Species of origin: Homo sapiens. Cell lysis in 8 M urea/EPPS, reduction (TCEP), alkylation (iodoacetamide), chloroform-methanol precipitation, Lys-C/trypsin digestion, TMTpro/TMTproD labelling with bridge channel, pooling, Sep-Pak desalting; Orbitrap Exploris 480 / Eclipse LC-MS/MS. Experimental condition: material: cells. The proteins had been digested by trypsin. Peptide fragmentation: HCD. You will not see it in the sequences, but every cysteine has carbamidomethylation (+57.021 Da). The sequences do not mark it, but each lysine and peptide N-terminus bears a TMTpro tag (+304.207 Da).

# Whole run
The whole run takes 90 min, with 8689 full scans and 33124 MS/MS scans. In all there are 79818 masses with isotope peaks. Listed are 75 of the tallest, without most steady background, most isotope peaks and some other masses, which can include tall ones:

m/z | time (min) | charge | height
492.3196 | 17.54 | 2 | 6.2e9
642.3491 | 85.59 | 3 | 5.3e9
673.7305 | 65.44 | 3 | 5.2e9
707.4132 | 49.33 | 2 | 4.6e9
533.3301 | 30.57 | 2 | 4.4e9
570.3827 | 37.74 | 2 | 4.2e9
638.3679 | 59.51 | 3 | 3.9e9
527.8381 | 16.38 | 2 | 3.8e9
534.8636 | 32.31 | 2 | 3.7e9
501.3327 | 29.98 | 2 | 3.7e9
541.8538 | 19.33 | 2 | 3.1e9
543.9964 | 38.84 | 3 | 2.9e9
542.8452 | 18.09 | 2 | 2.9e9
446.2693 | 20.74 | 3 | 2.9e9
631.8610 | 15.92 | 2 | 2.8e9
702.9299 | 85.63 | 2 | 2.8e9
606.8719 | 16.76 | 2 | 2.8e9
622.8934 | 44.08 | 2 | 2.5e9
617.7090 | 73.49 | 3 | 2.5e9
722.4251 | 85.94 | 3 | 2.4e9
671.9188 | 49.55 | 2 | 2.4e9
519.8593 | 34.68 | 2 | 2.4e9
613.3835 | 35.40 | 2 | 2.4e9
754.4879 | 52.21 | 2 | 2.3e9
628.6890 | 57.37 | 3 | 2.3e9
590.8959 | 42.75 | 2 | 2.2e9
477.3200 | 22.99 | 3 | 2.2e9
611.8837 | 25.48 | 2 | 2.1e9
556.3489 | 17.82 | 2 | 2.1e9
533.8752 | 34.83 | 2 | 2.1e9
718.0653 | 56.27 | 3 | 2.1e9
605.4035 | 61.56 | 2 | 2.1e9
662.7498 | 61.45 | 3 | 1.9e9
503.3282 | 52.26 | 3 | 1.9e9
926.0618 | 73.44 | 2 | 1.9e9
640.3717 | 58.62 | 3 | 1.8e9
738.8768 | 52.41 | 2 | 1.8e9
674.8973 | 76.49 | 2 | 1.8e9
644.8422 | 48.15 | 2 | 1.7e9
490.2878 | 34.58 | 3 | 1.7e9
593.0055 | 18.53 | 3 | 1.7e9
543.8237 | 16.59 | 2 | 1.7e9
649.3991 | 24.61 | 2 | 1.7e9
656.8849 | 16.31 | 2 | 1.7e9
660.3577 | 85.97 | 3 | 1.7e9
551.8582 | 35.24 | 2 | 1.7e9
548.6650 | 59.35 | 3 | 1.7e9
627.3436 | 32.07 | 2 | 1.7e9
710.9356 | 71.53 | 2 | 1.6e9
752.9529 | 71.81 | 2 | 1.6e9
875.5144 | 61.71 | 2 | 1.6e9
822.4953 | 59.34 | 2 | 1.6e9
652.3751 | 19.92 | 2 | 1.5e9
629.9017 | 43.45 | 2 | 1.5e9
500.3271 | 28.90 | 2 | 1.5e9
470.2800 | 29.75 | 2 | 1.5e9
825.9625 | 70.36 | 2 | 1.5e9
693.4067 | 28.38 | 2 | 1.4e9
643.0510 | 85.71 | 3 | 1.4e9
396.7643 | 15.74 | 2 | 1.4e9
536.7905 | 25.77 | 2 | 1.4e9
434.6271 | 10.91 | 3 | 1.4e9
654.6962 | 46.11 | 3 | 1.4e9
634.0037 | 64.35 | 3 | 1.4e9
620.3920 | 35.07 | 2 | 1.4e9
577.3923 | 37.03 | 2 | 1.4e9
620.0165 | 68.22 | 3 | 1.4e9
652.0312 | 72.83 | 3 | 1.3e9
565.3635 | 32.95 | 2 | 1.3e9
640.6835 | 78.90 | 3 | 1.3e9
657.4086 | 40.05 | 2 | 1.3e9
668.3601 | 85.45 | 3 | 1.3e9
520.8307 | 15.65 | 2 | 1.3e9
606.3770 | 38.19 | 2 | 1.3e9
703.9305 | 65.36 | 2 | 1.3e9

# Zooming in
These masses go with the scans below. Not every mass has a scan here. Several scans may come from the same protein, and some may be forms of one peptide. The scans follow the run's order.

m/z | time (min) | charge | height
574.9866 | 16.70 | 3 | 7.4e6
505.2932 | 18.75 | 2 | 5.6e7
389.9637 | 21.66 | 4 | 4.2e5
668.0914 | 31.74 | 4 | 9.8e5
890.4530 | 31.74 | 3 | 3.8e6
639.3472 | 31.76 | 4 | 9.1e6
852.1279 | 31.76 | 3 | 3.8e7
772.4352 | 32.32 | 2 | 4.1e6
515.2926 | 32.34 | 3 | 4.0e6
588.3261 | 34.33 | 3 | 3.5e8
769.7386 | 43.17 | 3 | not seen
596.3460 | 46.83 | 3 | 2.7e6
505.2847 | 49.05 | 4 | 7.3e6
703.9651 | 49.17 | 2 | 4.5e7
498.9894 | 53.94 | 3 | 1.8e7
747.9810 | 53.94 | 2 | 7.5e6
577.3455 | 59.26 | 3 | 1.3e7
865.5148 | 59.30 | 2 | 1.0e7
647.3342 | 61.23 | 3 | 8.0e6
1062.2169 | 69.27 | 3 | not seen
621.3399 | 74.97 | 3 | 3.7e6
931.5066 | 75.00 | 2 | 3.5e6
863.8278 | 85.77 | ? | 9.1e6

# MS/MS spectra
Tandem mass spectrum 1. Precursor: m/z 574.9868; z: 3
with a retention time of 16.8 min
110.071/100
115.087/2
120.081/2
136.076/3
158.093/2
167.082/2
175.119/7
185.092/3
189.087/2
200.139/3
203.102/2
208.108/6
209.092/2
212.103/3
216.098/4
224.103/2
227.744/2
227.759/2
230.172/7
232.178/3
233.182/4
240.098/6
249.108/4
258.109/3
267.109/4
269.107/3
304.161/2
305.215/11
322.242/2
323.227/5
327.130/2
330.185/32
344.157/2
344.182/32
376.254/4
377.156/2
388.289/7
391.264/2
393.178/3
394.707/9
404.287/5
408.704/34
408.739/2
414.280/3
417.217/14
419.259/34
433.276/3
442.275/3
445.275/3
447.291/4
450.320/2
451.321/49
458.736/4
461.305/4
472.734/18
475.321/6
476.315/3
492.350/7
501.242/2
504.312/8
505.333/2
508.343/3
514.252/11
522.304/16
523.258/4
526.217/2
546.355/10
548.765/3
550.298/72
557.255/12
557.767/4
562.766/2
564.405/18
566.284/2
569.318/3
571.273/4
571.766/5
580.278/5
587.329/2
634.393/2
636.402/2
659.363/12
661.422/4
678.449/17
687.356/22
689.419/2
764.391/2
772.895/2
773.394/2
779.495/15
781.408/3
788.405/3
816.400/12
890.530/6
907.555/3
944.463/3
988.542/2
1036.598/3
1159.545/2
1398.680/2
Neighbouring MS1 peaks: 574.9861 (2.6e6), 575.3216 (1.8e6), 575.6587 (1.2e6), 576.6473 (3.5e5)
First choice: NMHEQTNIK
Confidence: 99%
Source protein: Isoform 2 of Cytoplasmic phosphatidylinositol transfer protein 1 (PITPNC1, Q9UKF7-2)
Annotated peaks:
  451.321 y1 +K
  564.405 y2 +I
  678.449 y3 +N
  779.495 y4 +T
  907.555 y5 +Q
  1036.598 y6 +E
  587.329 y7^2+ +H
  419.259 b1 +N
  550.298 b2 +M
  687.356 b3 +H
  344.182 b3^2+
  816.400 b4 +E
  408.704 b4^2+
  944.463 b5 +Q
  472.734 b5^2+
  523.258 b6^2+ +T
  1159.545 b7 +N
  580.278 b7^2+
  661.422 y3-NH3
  890.530 y5-NH3
  445.275 y5-H2O^2+
  514.252 b6-H2O^2+
  571.273 b7-H2O^2+
  571.766 b7-NH3^2+
  391.264 a1
  522.304 a2
  659.363 a3
  788.405 a4
  216.098 internal TN
  240.098 internal EQ-H2O
  258.109 internal EQ
  267.109 internal HE
  269.107 internal MH
  344.157 internal QTN
  110.071 H immonium
  305.215 cleaved tag

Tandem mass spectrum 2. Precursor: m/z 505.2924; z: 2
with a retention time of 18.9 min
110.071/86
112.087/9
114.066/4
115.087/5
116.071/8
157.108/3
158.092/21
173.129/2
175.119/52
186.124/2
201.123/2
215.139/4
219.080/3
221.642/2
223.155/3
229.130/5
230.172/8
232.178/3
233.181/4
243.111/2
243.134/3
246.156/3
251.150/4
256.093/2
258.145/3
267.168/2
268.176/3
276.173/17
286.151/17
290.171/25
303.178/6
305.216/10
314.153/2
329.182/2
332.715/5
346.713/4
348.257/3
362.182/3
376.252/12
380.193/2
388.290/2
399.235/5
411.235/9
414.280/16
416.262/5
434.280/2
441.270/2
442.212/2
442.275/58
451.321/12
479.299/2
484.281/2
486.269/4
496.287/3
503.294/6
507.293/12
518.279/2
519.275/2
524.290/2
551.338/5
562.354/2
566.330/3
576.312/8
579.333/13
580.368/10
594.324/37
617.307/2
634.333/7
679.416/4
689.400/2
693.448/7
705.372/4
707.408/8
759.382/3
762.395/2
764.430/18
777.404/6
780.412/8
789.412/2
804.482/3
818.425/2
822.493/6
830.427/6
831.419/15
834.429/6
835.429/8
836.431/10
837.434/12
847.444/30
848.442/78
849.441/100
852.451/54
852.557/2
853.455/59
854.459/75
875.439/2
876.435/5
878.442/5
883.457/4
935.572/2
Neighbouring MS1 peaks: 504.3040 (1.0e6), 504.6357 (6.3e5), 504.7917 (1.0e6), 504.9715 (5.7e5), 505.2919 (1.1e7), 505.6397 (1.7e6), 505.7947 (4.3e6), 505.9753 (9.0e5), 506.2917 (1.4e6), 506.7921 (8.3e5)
First choice: AMSIGAR
Confidence: 99%
Source protein: Proteasome subunit alpha type-1 (PSMA1, P25786)
Annotated peaks:
  175.119 y1 +R
  246.156 y2 +A
  303.178 y3 +G
  416.262 y4 +I
  503.294 y5 +S
  634.333 y6 +M
  376.252 b1 +A
  507.293 b2 +M
  594.324 b3 +S
  707.408 b4 +I
  764.430 b5 +G
  157.108 y1-H2O
  158.092 y1-NH3
  229.130 y2-NH3
  286.151 y3-NH3
  399.235 y4-NH3
  486.269 y5-NH3
  617.307 y6-NH3
  576.312 b3-H2O
  689.400 b4-H2O
  348.257 a1
  479.299 a2
  566.330 a3
  679.416 a4
  496.287 precursor-H2O^2+
  258.145 internal SIG
  329.182 internal SIGA
  112.087 R-NH3 immonium
  305.216 cleaved tag

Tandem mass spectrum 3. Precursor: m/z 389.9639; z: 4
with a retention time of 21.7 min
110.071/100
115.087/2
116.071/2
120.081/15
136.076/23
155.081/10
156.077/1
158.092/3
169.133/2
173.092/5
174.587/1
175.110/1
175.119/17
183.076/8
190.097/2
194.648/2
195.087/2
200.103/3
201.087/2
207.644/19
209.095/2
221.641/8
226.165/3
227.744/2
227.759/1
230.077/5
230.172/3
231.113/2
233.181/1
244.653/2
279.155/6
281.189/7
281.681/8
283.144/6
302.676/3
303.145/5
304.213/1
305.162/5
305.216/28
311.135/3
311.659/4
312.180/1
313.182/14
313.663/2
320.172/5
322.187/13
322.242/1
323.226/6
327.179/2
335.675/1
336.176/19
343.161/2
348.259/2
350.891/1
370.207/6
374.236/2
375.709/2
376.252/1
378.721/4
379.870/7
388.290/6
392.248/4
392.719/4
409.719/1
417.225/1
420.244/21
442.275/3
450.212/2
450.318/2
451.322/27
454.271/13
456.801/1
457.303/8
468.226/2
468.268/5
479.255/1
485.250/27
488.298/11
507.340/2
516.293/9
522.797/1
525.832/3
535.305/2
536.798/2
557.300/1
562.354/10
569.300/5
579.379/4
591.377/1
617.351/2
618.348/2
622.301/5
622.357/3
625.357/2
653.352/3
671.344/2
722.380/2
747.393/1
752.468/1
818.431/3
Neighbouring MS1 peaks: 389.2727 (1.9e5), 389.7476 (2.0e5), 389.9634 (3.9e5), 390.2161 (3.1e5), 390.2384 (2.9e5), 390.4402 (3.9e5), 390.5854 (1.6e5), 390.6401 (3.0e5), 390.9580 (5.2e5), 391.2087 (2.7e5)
First choice: DYRPVHYFR
Confidence: 99%
Source protein: G patch domain-containing protein 1 (GPATCH1, Q9BRR8)
Annotated peaks:
  175.119 y1 +R
  322.187 y2 +F
  485.250 y3 +Y
  311.659 y4^2+ +H
  818.431 y6 +PV
  409.719 y6^2+
  569.300 y8^2+ +YR
  379.870 y8^3+
  420.244 b1 +D
  370.207 b3^2+ +YR
  468.268 b5^2+ +PV
  536.798 b6^2+ +H
  158.092 y1-NH3
  305.162 y2-NH3
  468.226 y3-NH3
  303.145 y4-NH3^2+
  479.255 y7-NH3^2+
  722.380 b3-NH3
  392.248 a1
  320.172 internal YR
  417.225 internal YRP
  516.293 internal YRPV
  110.071 H immonium
  120.081 F immonium
  136.076 Y immonium
  305.216 cleaved tag

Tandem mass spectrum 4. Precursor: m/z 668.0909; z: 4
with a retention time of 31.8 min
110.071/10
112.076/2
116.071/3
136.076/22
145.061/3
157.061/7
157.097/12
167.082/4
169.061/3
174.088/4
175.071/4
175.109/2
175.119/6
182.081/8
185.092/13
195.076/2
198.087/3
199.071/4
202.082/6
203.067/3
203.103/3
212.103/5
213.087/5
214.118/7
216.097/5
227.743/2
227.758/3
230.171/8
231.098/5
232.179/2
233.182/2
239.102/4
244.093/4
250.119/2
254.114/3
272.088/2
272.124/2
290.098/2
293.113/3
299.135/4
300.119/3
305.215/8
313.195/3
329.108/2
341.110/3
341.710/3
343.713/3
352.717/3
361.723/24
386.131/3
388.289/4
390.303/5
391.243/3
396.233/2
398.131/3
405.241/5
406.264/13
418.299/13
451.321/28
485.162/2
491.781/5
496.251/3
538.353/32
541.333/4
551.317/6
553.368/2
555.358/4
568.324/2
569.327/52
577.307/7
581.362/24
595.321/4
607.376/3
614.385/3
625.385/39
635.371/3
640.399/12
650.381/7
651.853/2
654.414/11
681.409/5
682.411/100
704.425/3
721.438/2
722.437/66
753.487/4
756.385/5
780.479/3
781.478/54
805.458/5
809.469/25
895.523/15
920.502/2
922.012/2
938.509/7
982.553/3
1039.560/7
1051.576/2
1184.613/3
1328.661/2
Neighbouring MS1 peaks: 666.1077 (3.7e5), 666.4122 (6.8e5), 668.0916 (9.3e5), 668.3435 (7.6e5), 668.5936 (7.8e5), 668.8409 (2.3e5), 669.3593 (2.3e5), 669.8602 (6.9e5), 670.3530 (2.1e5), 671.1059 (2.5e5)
First choice: TYLVNSSDSGSSQTESPSSK
Confidence: 99%
Source protein: KATNB1-like protein 1 (KATNBL1, Q9H079)
Annotated peaks:
  451.321 y1 +K
  538.353 y2 +S
  625.385 y3 +S
  313.195 y3^2+
  722.437 y4 +P
  361.723 y4^2+
  809.469 y5 +S
  405.241 y5^2+
  938.509 y6 +E
  1039.560 y7 +T
  406.264 b1 +T
  569.327 b2 +Y
  682.411 b3 +L
  781.478 b4 +V
  895.523 b5 +N
  982.553 b6 +S
  1184.613 b8 +SD
  1328.661 b10 +SG
  607.376 y3-H2O
  704.425 y4-H2O
  352.717 y4-H2O^2+
  396.233 y5-H2O^2+
  920.502 y6-H2O
  551.317 b2-H2O
  1051.576 b7-H2O
  541.333 a2
  654.414 a3
  753.487 a4
  145.061 internal SG
  157.061 internal SS-H2O
  157.097 internal SP-CO
  167.082 internal SP-H2O
  174.088 internal NS-CO
  175.071 internal SS
  185.092 internal SP
  198.087 internal SQ-H2O
  202.082 internal NS
  203.067 internal SD
  203.103 internal TE-CO
  213.087 internal TE-H2O
  214.118 internal VN
  216.097 internal SQ
  231.098 internal TE
  254.114 internal SPS-H2O
  272.088 internal SSD-H2O
  272.124 internal SPS
  290.098 internal SSD
  136.076 Y immonium
  305.215 cleaved tag

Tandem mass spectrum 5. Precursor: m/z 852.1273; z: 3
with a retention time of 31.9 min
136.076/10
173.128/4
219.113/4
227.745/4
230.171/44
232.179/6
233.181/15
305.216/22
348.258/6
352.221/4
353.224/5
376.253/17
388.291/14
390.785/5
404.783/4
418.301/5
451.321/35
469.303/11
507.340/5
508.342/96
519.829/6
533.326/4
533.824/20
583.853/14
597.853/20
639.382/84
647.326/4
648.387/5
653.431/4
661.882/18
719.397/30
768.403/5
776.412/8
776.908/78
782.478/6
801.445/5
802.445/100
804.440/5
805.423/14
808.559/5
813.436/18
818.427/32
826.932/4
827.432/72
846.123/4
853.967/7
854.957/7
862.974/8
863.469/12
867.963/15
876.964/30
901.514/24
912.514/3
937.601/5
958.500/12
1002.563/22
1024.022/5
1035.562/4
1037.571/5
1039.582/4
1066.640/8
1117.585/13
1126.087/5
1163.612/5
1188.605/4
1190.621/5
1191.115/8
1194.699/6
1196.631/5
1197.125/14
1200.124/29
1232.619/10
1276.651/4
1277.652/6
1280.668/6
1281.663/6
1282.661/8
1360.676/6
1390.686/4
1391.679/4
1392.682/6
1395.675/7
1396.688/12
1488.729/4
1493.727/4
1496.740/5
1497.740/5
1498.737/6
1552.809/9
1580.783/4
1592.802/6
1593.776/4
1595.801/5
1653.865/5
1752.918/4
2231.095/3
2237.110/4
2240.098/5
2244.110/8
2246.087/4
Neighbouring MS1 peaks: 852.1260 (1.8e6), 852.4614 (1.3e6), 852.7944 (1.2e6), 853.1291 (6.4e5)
First choice: AKEEQQDDTVYMGK
Confidence: 99%
Source protein: Dynactin subunit 1 (DCTN1, Q14203)
Annotated peaks:
  451.321 y1 +K
  508.342 y2 +G
  639.382 y3 +M
  802.445 y4 +Y
  901.514 y5 +V
  1002.563 y6 +T
  1117.585 y7 +D
  1232.619 y8 +D
  1360.676 y9 +Q
  1488.729 y10 +Q
  376.253 b1 +A
  808.559 b2 +K
  404.783 b2^2+
  937.601 b3 +E
  469.303 b3^2+
  1066.640 b4 +E
  533.824 b4^2+
  1194.699 b5 +Q
  597.853 b5^2+
  661.882 b6^2+ +Q
  719.397 b7^2+ +D
  1552.809 b8 +D
  776.908 b8^2+
  1653.865 b9 +T
  827.432 b9^2+
  1752.918 b10 +V
  876.964 b10^2+
  958.500 b11^2+ +Y
  1024.022 b12^2+ +M
  768.403 b8-NH3^2+
  818.427 b9-H2O^2+
  867.963 b10-H2O^2+
  348.258 a1
  846.123 precursor-H2O^3+
  136.076 Y immonium
  305.216 cleaved tag

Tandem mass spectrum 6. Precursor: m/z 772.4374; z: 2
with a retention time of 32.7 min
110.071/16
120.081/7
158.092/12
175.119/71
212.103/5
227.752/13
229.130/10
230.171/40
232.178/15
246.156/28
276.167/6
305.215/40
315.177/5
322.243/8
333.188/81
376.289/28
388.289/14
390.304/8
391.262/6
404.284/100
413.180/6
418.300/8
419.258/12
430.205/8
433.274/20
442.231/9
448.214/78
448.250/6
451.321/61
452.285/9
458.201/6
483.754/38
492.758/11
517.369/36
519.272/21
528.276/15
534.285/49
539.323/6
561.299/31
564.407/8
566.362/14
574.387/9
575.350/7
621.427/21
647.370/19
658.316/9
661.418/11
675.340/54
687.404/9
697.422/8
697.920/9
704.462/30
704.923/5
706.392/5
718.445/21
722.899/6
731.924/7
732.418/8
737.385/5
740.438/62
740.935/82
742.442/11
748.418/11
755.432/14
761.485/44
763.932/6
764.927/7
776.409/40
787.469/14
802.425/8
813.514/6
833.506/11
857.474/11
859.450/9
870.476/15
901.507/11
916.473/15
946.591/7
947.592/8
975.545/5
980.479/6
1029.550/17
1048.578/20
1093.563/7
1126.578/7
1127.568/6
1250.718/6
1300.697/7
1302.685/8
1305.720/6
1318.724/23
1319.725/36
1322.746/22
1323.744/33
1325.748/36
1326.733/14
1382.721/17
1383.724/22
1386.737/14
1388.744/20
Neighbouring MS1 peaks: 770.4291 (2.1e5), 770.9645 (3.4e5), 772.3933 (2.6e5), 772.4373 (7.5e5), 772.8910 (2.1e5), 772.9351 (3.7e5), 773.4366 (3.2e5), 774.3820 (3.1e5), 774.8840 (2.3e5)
First choice: NDLEM[Oxidation]GIK
Confidence: 90%
Source protein: Target of EGR1 protein 1 (TOE1, Q96GM8)
Annotated peaks:
  451.321 y1 +K
  564.407 y2 +I
  621.427 y3 +G
  419.258 b1 +N
  534.285 b2 +D
  647.370 b3 +L
  776.409 b4 +E
  1093.563 b7 +M[Oxidation]GI
  704.462 y4-CH4SO
  833.506 y5-CH4SO
  946.591 y6-CH4SO
  859.450 b5-CH4SO
  916.473 b6-CH4SO
  1029.550 b7-CH4SO
  391.262 a1
  748.418 a4
  740.438 precursor-CH4SO^2+
  305.215 cleaved tag
  740.935 precursor-CH4SO^2+ isotope
  947.592 y6-CH4SO isotope

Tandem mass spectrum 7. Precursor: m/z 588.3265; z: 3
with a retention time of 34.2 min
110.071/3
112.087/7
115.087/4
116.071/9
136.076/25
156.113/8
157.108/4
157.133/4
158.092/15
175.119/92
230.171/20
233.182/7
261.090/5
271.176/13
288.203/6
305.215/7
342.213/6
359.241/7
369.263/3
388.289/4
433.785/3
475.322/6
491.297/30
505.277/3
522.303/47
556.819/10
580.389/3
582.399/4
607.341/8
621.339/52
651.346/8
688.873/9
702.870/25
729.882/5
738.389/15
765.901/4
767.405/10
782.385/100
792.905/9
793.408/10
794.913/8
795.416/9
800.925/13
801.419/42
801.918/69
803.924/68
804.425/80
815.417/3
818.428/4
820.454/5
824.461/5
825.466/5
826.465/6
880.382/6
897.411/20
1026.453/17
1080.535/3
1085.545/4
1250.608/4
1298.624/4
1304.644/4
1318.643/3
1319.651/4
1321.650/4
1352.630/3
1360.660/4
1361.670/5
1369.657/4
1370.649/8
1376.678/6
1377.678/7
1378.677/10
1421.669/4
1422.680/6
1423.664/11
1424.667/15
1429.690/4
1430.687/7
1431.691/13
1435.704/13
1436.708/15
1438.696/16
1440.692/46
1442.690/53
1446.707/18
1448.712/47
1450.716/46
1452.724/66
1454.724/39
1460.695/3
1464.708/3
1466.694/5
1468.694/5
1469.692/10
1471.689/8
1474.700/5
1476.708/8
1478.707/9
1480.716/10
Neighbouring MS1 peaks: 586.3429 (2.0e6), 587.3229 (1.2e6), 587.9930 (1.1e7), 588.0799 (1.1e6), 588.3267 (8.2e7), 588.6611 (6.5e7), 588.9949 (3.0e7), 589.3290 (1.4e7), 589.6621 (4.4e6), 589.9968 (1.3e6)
First choice: KEDMEYALR
Confidence: 99%
Source protein: Serine/arginine-rich splicing factor 9 (SRSF9, Q13242)
Annotated peaks:
  175.119 y1 +R
  288.203 y2 +L
  359.241 y3 +A
  522.303 y4 +Y
  651.346 y5 +E
  782.385 y6 +M
  897.411 y7 +D
  1026.453 y8 +E
  369.263 b1^2+ +K
  433.785 b2^2+ +E
  491.297 b3^2+ +D
  556.819 b4^2+ +M
  621.339 b5^2+ +E
  702.870 b6^2+ +Y
  738.389 b7^2+ +A
  157.108 y1-H2O
  158.092 y1-NH3
  271.176 y2-NH3
  342.213 y3-NH3
  505.277 y4-NH3
  880.382 y7-NH3
  729.882 b7-NH3^2+
  112.087 R-NH3 immonium
  136.076 Y immonium
  305.215 cleaved tag

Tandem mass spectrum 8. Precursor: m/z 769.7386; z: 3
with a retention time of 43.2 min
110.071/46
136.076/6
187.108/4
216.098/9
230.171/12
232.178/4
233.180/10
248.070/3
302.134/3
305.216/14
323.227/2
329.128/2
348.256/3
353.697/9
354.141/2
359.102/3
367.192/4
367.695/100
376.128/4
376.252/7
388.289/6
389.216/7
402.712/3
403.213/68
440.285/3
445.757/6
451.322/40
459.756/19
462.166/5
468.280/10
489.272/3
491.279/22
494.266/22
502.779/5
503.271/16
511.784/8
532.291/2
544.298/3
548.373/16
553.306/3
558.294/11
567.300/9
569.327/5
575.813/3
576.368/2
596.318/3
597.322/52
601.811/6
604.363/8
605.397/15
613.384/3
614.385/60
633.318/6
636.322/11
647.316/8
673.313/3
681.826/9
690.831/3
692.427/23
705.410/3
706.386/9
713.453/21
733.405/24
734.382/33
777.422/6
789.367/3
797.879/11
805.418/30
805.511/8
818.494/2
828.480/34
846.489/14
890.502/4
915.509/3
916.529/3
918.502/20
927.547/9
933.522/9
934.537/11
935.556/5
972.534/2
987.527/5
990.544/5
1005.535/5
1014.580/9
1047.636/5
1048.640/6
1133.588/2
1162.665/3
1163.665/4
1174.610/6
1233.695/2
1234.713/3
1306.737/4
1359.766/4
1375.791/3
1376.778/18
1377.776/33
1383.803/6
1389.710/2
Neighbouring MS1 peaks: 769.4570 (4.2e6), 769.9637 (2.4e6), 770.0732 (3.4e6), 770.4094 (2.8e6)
First choice: YEHALSQCSVDVYK
Confidence: 99%
Source protein: Dynactin subunit 1 (DCTN1, Q14203)
Annotated peaks:
  451.322 y1 +K
  614.385 y2 +Y
  713.453 y3 +V
  828.480 y4 +D
  927.547 y5 +V
  1014.580 y6 +S
  1174.610 y7 +C
  1389.710 y9 +SQ
  468.280 b1 +Y
  597.322 b2 +E
  734.382 b3 +H
  367.695 b3^2+
  805.418 b4 +A
  403.213 b4^2+
  918.502 b5 +L
  459.756 b5^2+
  1005.535 b6 +S
  503.271 b6^2+
  1133.588 b7 +Q
  567.300 b7^2+
  647.316 b8^2+ +C
  690.831 b9^2+ +S
  797.879 b11^2+ +VD
  987.527 b6-H2O
  494.266 b6-H2O^2+
  558.294 b7-H2O^2+
  681.826 b9-H2O^2+
  789.367 b11-NH3^2+
  440.285 a1
  569.327 a2
  706.386 a3
  777.422 a4
  890.502 a5
  187.108 internal SV
  216.098 internal SQ
  248.070 internal CS
  302.134 internal SVD
  376.128 internal SQC
  462.166 internal CSVD
  110.071 H immonium
  136.076 Y immonium
  305.216 cleaved tag

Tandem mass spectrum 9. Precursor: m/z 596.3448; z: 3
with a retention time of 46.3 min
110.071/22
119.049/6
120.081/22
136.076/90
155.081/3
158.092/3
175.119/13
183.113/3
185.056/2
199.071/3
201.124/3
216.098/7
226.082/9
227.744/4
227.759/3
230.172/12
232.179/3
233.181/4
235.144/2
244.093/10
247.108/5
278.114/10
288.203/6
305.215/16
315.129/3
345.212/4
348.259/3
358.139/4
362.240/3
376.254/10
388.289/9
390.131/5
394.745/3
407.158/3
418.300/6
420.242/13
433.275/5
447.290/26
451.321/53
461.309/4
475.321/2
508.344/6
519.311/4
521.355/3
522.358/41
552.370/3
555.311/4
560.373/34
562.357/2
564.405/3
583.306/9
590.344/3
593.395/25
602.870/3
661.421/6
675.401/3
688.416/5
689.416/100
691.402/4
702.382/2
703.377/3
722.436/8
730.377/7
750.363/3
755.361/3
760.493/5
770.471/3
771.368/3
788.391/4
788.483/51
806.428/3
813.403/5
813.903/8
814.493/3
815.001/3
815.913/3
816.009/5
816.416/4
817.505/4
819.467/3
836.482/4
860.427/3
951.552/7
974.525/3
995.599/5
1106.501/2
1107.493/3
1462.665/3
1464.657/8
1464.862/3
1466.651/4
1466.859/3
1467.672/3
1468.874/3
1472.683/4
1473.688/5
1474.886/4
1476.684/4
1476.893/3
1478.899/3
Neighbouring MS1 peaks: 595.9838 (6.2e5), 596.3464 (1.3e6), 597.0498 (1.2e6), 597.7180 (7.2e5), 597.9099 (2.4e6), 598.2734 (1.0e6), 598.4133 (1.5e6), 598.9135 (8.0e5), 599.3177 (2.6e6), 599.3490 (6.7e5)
First choice: AAIEVYNEAAK
Confidence: 99%
Source protein: BBSome complex member BBS4 (BBS4, Q96RK4)
Annotated peaks:
  451.321 y1 +K
  522.358 y2 +A
  593.395 y3 +A
  722.436 y4 +E
  836.482 y5 +N
  376.254 b1 +A
  447.290 b2 +A
  560.373 b3 +I
  689.416 b4 +E
  788.483 b5 +V
  951.552 b6 +Y
  770.471 b5-H2O
  348.259 a1
  661.421 a4
  760.493 a5
  590.344 precursor-H2O^3+
  216.098 internal NE-CO
  226.082 internal NE-H2O
  244.093 internal NE
  278.114 internal YN
  315.129 internal NEA
  407.158 internal YNE
  136.076 Y immonium
  305.215 cleaved tag

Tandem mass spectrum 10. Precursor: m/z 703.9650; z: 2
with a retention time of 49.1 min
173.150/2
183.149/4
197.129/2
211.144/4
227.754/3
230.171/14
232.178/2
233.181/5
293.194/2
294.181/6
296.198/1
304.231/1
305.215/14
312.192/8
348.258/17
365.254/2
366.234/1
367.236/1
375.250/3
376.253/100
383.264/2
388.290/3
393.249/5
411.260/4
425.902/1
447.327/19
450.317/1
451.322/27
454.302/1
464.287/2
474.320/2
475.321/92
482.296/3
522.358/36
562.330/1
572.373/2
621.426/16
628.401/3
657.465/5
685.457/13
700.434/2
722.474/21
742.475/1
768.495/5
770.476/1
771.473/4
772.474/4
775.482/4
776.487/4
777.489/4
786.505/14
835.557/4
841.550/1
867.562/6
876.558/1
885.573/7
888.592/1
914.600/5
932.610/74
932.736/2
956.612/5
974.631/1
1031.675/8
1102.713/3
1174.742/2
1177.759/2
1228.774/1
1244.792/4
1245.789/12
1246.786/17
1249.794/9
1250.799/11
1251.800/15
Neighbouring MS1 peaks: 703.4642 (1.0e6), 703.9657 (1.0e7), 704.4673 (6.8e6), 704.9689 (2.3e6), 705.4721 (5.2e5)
First choice: AVPLTVAK
Confidence: 99%
Source protein: Target of EGR1 protein 1 (TOE1, Q96GM8)
Annotated peaks:
  451.322 y1 +K
  522.358 y2 +A
  621.426 y3 +V
  722.474 y4 +T
  835.557 y5 +L
  932.610 y6 +P
  1031.675 y7 +V
  376.253 b1 +A
  475.321 b2 +V
  572.373 b3 +P
  685.457 b4 +L
  786.505 b5 +T
  885.573 b6 +V
  956.612 b7 +A
  914.600 y6-H2O
  768.495 b5-H2O
  867.562 b6-H2O
  348.258 a1
  447.327 a2
  657.465 a4
  183.149 internal PL-CO
  197.129 internal VP
  211.144 internal PL
  294.181 internal PLT-H2O
  312.192 internal PLT
  411.260 internal VPLT
  482.296 internal PLTVA
  305.215 cleaved tag

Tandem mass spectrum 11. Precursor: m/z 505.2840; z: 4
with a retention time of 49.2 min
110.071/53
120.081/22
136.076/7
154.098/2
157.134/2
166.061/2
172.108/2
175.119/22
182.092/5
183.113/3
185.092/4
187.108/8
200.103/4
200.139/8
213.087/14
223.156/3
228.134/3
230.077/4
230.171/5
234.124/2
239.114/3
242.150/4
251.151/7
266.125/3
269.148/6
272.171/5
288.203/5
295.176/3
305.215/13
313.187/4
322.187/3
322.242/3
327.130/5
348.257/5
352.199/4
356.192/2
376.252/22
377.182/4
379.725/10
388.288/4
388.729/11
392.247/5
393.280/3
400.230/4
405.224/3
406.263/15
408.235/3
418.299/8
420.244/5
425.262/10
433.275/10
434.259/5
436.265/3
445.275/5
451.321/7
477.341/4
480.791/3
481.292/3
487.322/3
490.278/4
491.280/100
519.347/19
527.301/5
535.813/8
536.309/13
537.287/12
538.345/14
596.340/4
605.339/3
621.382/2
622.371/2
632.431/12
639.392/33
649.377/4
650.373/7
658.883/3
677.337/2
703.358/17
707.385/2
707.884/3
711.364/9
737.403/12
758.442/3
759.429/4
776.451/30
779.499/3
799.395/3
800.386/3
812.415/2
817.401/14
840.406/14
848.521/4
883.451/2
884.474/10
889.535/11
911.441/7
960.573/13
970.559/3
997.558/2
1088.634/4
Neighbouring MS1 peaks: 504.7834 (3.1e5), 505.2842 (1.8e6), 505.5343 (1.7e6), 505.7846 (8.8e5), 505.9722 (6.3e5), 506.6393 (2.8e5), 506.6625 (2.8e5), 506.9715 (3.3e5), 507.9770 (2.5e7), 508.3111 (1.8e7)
First choice: ADPDNLQALHTLHLR
Confidence: 99%
Source protein: Calpain-5 (CAPN5, O15484)
Annotated peaks:
  175.119 y1 +R
  288.203 y2 +L
  425.262 y3 +H
  538.345 y4 +L
  639.392 y5 +T
  776.451 y6 +H
  388.729 y6^2+
  889.535 y7 +L
  445.275 y7^2+
  960.573 y8 +A
  480.791 y8^2+
  1088.634 y9 +Q
  376.252 b1 +A
  491.280 b2 +D
  703.358 b4 +PD
  817.401 b5 +N
  408.235 y3-NH3
  621.382 y5-H2O
  622.371 y5-NH3
  758.442 y6-H2O
  759.429 y6-NH3
  379.725 y6-H2O^2+
  436.265 y7-H2O^2+
  535.813 y9-H2O^2+
  536.309 y9-NH3^2+
  649.377 y11-H2O^2+
  707.385 y12-NH3^2+
  799.395 b5-H2O
  348.257 a1
  172.108 internal QA-CO
  185.092 internal DP-CO
  200.103 internal QA
  200.139 internal NL-CO
  213.087 internal DP
  223.156 internal LH-CO
  228.134 internal NL
  230.077 internal DN
  239.114 internal HT
  242.150 internal LQ
  251.151 internal LH
  313.187 internal LQA
  322.187 internal ALH
  327.130 internal PDN
  352.199 internal LHT
  356.192 internal NLQ
  110.071 H immonium
  305.215 cleaved tag
  481.292 y8^2+ isotope
  707.884 y12-NH3^2+ isotope

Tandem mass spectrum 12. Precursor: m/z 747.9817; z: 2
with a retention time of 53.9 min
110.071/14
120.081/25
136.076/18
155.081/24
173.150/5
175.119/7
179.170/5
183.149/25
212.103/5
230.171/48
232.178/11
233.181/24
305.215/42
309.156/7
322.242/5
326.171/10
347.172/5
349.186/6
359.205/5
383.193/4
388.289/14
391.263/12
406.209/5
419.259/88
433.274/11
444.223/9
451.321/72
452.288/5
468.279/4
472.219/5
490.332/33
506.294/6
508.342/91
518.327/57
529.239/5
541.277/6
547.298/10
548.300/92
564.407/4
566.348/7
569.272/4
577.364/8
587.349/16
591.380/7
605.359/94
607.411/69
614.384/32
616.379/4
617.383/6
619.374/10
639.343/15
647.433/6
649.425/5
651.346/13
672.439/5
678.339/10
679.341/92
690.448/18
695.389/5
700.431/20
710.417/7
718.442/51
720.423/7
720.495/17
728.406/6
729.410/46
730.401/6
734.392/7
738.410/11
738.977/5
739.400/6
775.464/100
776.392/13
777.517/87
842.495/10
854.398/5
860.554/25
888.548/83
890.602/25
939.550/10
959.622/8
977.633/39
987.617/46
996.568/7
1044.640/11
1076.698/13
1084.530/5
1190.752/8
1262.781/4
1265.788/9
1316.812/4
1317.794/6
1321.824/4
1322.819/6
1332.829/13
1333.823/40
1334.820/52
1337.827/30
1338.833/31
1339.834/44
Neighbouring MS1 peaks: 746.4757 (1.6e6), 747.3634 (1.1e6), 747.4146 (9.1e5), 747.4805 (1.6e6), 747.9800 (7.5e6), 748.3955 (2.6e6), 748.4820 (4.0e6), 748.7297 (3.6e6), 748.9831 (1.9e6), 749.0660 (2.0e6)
First choice: NVSIGIVGK
Confidence: 99%
Source protein: Proteasome subunit alpha type-1 (PSMA1, P25786)
Annotated peaks:
  451.321 y1 +K
  508.342 y2 +G
  607.411 y3 +V
  720.495 y4 +I
  777.517 y5 +G
  890.602 y6 +I
  977.633 y7 +S
  1076.698 y8 +V
  419.259 b1 +N
  518.327 b2 +V
  605.359 b3 +S
  718.442 b4 +I
  775.464 b5 +G
  888.548 b6 +I
  987.617 b7 +V
  1044.640 b8 +G
  959.622 y7-H2O
  587.349 b3-H2O
  700.431 b4-H2O
  391.263 a1
  490.332 a2
  577.364 a3
  690.448 a4
  860.554 a6
  738.977 precursor-H2O^2+
  305.215 cleaved tag
Likely co-fragmented peptide: QDMPPPGGYGPIDYK, charge 3, m/z 748.40; its peaks: b2 548.300, y2 614.384, b3 679.341, y3 729.410, b4 776.392, y4 842.495, y5 939.550, y6 996.568

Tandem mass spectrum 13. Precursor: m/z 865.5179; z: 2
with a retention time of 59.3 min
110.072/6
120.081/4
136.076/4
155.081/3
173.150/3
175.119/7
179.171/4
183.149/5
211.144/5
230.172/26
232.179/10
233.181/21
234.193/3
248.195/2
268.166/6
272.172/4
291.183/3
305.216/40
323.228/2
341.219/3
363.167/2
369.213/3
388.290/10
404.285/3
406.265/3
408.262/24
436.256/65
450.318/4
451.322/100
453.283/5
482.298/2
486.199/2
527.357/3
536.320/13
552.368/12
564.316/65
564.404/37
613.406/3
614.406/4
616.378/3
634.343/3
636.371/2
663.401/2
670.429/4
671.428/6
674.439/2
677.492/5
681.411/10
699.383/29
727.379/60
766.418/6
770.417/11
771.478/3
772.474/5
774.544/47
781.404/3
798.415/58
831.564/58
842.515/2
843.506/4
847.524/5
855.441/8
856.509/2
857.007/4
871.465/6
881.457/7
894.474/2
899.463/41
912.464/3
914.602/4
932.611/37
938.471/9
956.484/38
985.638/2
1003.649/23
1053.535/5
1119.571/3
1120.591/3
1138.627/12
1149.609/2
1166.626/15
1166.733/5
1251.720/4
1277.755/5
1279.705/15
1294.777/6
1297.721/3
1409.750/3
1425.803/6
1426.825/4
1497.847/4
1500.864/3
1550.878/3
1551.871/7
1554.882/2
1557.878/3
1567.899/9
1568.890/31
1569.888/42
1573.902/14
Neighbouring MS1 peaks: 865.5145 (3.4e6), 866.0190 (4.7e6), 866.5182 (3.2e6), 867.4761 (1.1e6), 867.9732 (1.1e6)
First choice: MQYATGPLLK
Confidence: 90%
Source protein: Thioredoxin reductase-like selenoprotein T (SELENOT, P62341)
Annotated peaks:
  451.322 y1 +K
  564.404 y2 +L
  677.492 y3 +L
  774.544 y4 +P
  831.564 y5 +G
  932.611 y6 +T
  1003.649 y7 +A
  1294.777 y9 +QY
  436.256 b1 +M
  564.316 b2 +Q
  727.379 b3 +Y
  798.415 b4 +A
  899.463 b5 +T
  956.484 b6 +G
  1053.535 b7 +P
  1166.626 b8 +L
  1279.705 b9 +L
  914.602 y6-H2O
  985.638 y7-H2O
  1277.755 y9-NH3
  881.457 b5-H2O
  938.471 b6-H2O
  408.262 a1
  536.320 a2
  699.383 a3
  770.417 a4
  871.465 a5
  1138.627 a8
  1251.720 a9
  856.509 precursor-H2O^2+
  857.007 precursor-NH3^2+
  155.081 internal GP
  183.149 internal PL-CO
  211.144 internal PL
  268.166 internal GPL
  363.167 internal QYA
  369.213 internal TGPL
  136.076 Y immonium
  305.216 cleaved tag

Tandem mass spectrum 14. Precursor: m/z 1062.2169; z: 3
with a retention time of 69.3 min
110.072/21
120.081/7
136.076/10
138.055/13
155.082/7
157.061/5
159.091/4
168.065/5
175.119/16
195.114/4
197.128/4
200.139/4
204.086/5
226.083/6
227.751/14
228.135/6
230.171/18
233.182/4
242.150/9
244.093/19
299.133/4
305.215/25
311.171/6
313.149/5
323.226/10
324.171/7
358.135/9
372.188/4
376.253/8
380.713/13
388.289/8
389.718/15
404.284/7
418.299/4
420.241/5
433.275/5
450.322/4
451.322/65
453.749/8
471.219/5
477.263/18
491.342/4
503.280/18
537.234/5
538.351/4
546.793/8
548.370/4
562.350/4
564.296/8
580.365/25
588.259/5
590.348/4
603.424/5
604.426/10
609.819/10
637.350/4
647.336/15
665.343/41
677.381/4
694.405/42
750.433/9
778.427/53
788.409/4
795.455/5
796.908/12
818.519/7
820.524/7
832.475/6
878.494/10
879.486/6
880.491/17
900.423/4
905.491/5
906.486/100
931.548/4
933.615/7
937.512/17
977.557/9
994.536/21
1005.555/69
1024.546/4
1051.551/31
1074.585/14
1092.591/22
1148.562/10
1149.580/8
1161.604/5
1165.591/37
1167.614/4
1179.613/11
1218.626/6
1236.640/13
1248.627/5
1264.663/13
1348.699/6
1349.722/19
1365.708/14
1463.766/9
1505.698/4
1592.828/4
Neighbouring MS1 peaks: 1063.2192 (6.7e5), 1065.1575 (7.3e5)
First choice: GDSTLQVSSGLNENLTVNGGGWNEK
Confidence: 99%
Source protein: Protein LYRIC (MTDH, Q86UE4)
Annotated peaks:
  451.322 y1 +K
  580.365 y2 +E
  694.405 y3 +N
  880.491 y4 +W
  937.512 y5 +G
  994.536 y6 +G
  1051.551 y7 +G
  1165.591 y8 +N
  1264.663 y9 +V
  1365.708 y10 +T
  477.263 b2 +GD
  564.296 b3 +S
  665.343 b4 +T
  778.427 b5 +L
  906.486 b6 +Q
  1005.555 b7 +V
  1092.591 b8 +S
  1179.613 b9 +S
  1236.640 b10 +G
  1349.722 b11 +L
  1463.766 b12 +N
  1592.828 b13 +E
  562.350 y2-H2O
  677.381 y3-NH3
  1148.562 y8-NH3
  1348.699 y10-NH3
  788.409 y12-NH3^2+
  647.336 b4-H2O
  1074.585 b8-H2O
  1161.604 b9-H2O
  1218.626 b10-H2O
  637.350 a4
  750.433 a5
  878.494 a6
  977.557 a7
  200.139 internal QV-CO
  226.083 internal NE-H2O
  228.135 internal QV
  242.150 internal LQ
  244.093 internal NE
  358.135 internal NEN
  372.188 internal SGLN
  471.219 internal LNEN
  159.091 W immonium
  305.215 cleaved tag

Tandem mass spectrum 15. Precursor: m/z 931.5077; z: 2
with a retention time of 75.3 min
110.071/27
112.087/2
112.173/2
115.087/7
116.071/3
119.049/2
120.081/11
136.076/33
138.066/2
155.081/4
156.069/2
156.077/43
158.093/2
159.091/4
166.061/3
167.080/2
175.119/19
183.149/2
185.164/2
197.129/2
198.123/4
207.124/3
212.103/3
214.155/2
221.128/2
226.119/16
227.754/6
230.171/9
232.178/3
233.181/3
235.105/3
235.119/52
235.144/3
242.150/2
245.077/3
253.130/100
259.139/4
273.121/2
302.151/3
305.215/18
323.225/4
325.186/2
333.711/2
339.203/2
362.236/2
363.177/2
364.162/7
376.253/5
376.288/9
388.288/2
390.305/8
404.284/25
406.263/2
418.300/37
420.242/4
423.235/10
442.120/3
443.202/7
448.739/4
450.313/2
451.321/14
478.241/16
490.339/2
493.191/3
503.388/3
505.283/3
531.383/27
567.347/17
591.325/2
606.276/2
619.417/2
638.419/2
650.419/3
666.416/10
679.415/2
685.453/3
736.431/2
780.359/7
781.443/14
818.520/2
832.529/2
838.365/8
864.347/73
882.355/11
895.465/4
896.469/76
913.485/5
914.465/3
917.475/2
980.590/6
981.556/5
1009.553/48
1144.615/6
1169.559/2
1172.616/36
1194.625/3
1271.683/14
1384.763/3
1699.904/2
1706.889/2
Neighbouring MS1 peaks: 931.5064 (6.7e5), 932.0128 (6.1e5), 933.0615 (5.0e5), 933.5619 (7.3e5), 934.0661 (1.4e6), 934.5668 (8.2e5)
First choice: VYVDDIYVIPQPH
Confidence: 99%
Source protein: Outer kinetochore KNL1 complex subunit KNL1 (KNL1, Q8NG31)
Annotated peaks:
  156.077 y1 +H
  253.130 y2 +P
  478.241 y4 +PQ
  591.325 y5 +I
  404.284 b1 +V
  567.347 b2 +Y
  666.416 b3 +V
  781.443 b4 +D
  896.469 b5 +D
  1009.553 b6 +I
  1172.616 b7 +Y
  1271.683 b8 +V
  1384.763 b9 +I
  138.066 y1-H2O
  235.119 y2-H2O
  363.177 y3-H2O
  364.162 y3-NH3
  376.288 a1
  638.419 a3
  981.556 a6
  1144.615 a7
  198.123 internal PQ-CO
  226.119 internal PQ
  339.203 internal IPQ
  493.191 internal YVDD
  110.071 H immonium
  136.076 Y immonium
  305.215 cleaved tag

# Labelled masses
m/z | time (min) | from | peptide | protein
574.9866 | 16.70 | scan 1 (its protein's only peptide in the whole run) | NMHEQTNIK | PITPNC1 (rests on one peptide)
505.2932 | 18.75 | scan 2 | AMSIGAR | PSMA1
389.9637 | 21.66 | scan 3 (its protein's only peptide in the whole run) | DYRPVHYFR | GPATCH1 (rests on one peptide)
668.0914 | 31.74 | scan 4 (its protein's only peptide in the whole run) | TYLVNSSDSGSSQTESPSSK | KATNBL1 (rests on one peptide)
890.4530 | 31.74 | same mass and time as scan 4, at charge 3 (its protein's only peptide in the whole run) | TYLVNSSDSGSSQTESPSSK | KATNBL1 (rests on one peptide)
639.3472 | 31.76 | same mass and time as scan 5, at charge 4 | AKEEQQDDTVYMGK | DCTN1
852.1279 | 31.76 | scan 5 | AKEEQQDDTVYMGK | DCTN1
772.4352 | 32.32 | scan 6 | NDLEM[Oxidation]GIK | TOE1
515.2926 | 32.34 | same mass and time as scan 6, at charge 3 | NDLEM[Oxidation]GIK | TOE1
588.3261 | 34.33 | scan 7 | KEDMEYALR | SRSF9
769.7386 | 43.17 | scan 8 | YEHALSQCSVDVYK | DCTN1
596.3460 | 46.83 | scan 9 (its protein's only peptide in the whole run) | AAIEVYNEAAK | BBS4 (rests on one peptide)
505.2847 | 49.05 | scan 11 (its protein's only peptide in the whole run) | ADPDNLQALHTLHLR | CAPN5 (rests on one peptide)
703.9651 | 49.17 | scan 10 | AVPLTVAK | TOE1
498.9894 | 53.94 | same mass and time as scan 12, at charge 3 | NVSIGIVGK | PSMA1
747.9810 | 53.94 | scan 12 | NVSIGIVGK | PSMA1
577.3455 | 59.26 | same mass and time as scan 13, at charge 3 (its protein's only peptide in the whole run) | MQYATGPLLK | SELENOT (rests on one peptide)
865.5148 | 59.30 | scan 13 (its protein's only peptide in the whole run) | MQYATGPLLK | SELENOT (rests on one peptide)
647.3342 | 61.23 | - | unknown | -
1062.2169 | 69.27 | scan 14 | GDSTLQVSSGLNENLTVNGGGWNEK | MTDH
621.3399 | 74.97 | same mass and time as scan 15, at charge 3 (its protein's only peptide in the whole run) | VYVDDIYVIPQPH | KNL1 (rests on one peptide)
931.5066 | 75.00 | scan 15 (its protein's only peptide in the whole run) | VYVDDIYVIPQPH | KNL1 (rests on one peptide)
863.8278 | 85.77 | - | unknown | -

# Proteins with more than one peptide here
- Scans 2 and 12: 2 peptides of Proteasome subunit alpha type-1 (PSMA1, P25786). These scans cover residues 158-164 and 209-217 of its 263 residues.
- Scans 5 and 8: 2 peptides of Dynactin subunit 1 (DCTN1, Q14203). These scans cover residues 670-683 and 1234-1247 of its 1278 residues.
- Scans 6 and 10: 2 peptides of Target of EGR1 protein 1 (TOE1, Q96GM8). These scans cover residues 401-408 and 482-489 of its 510 residues.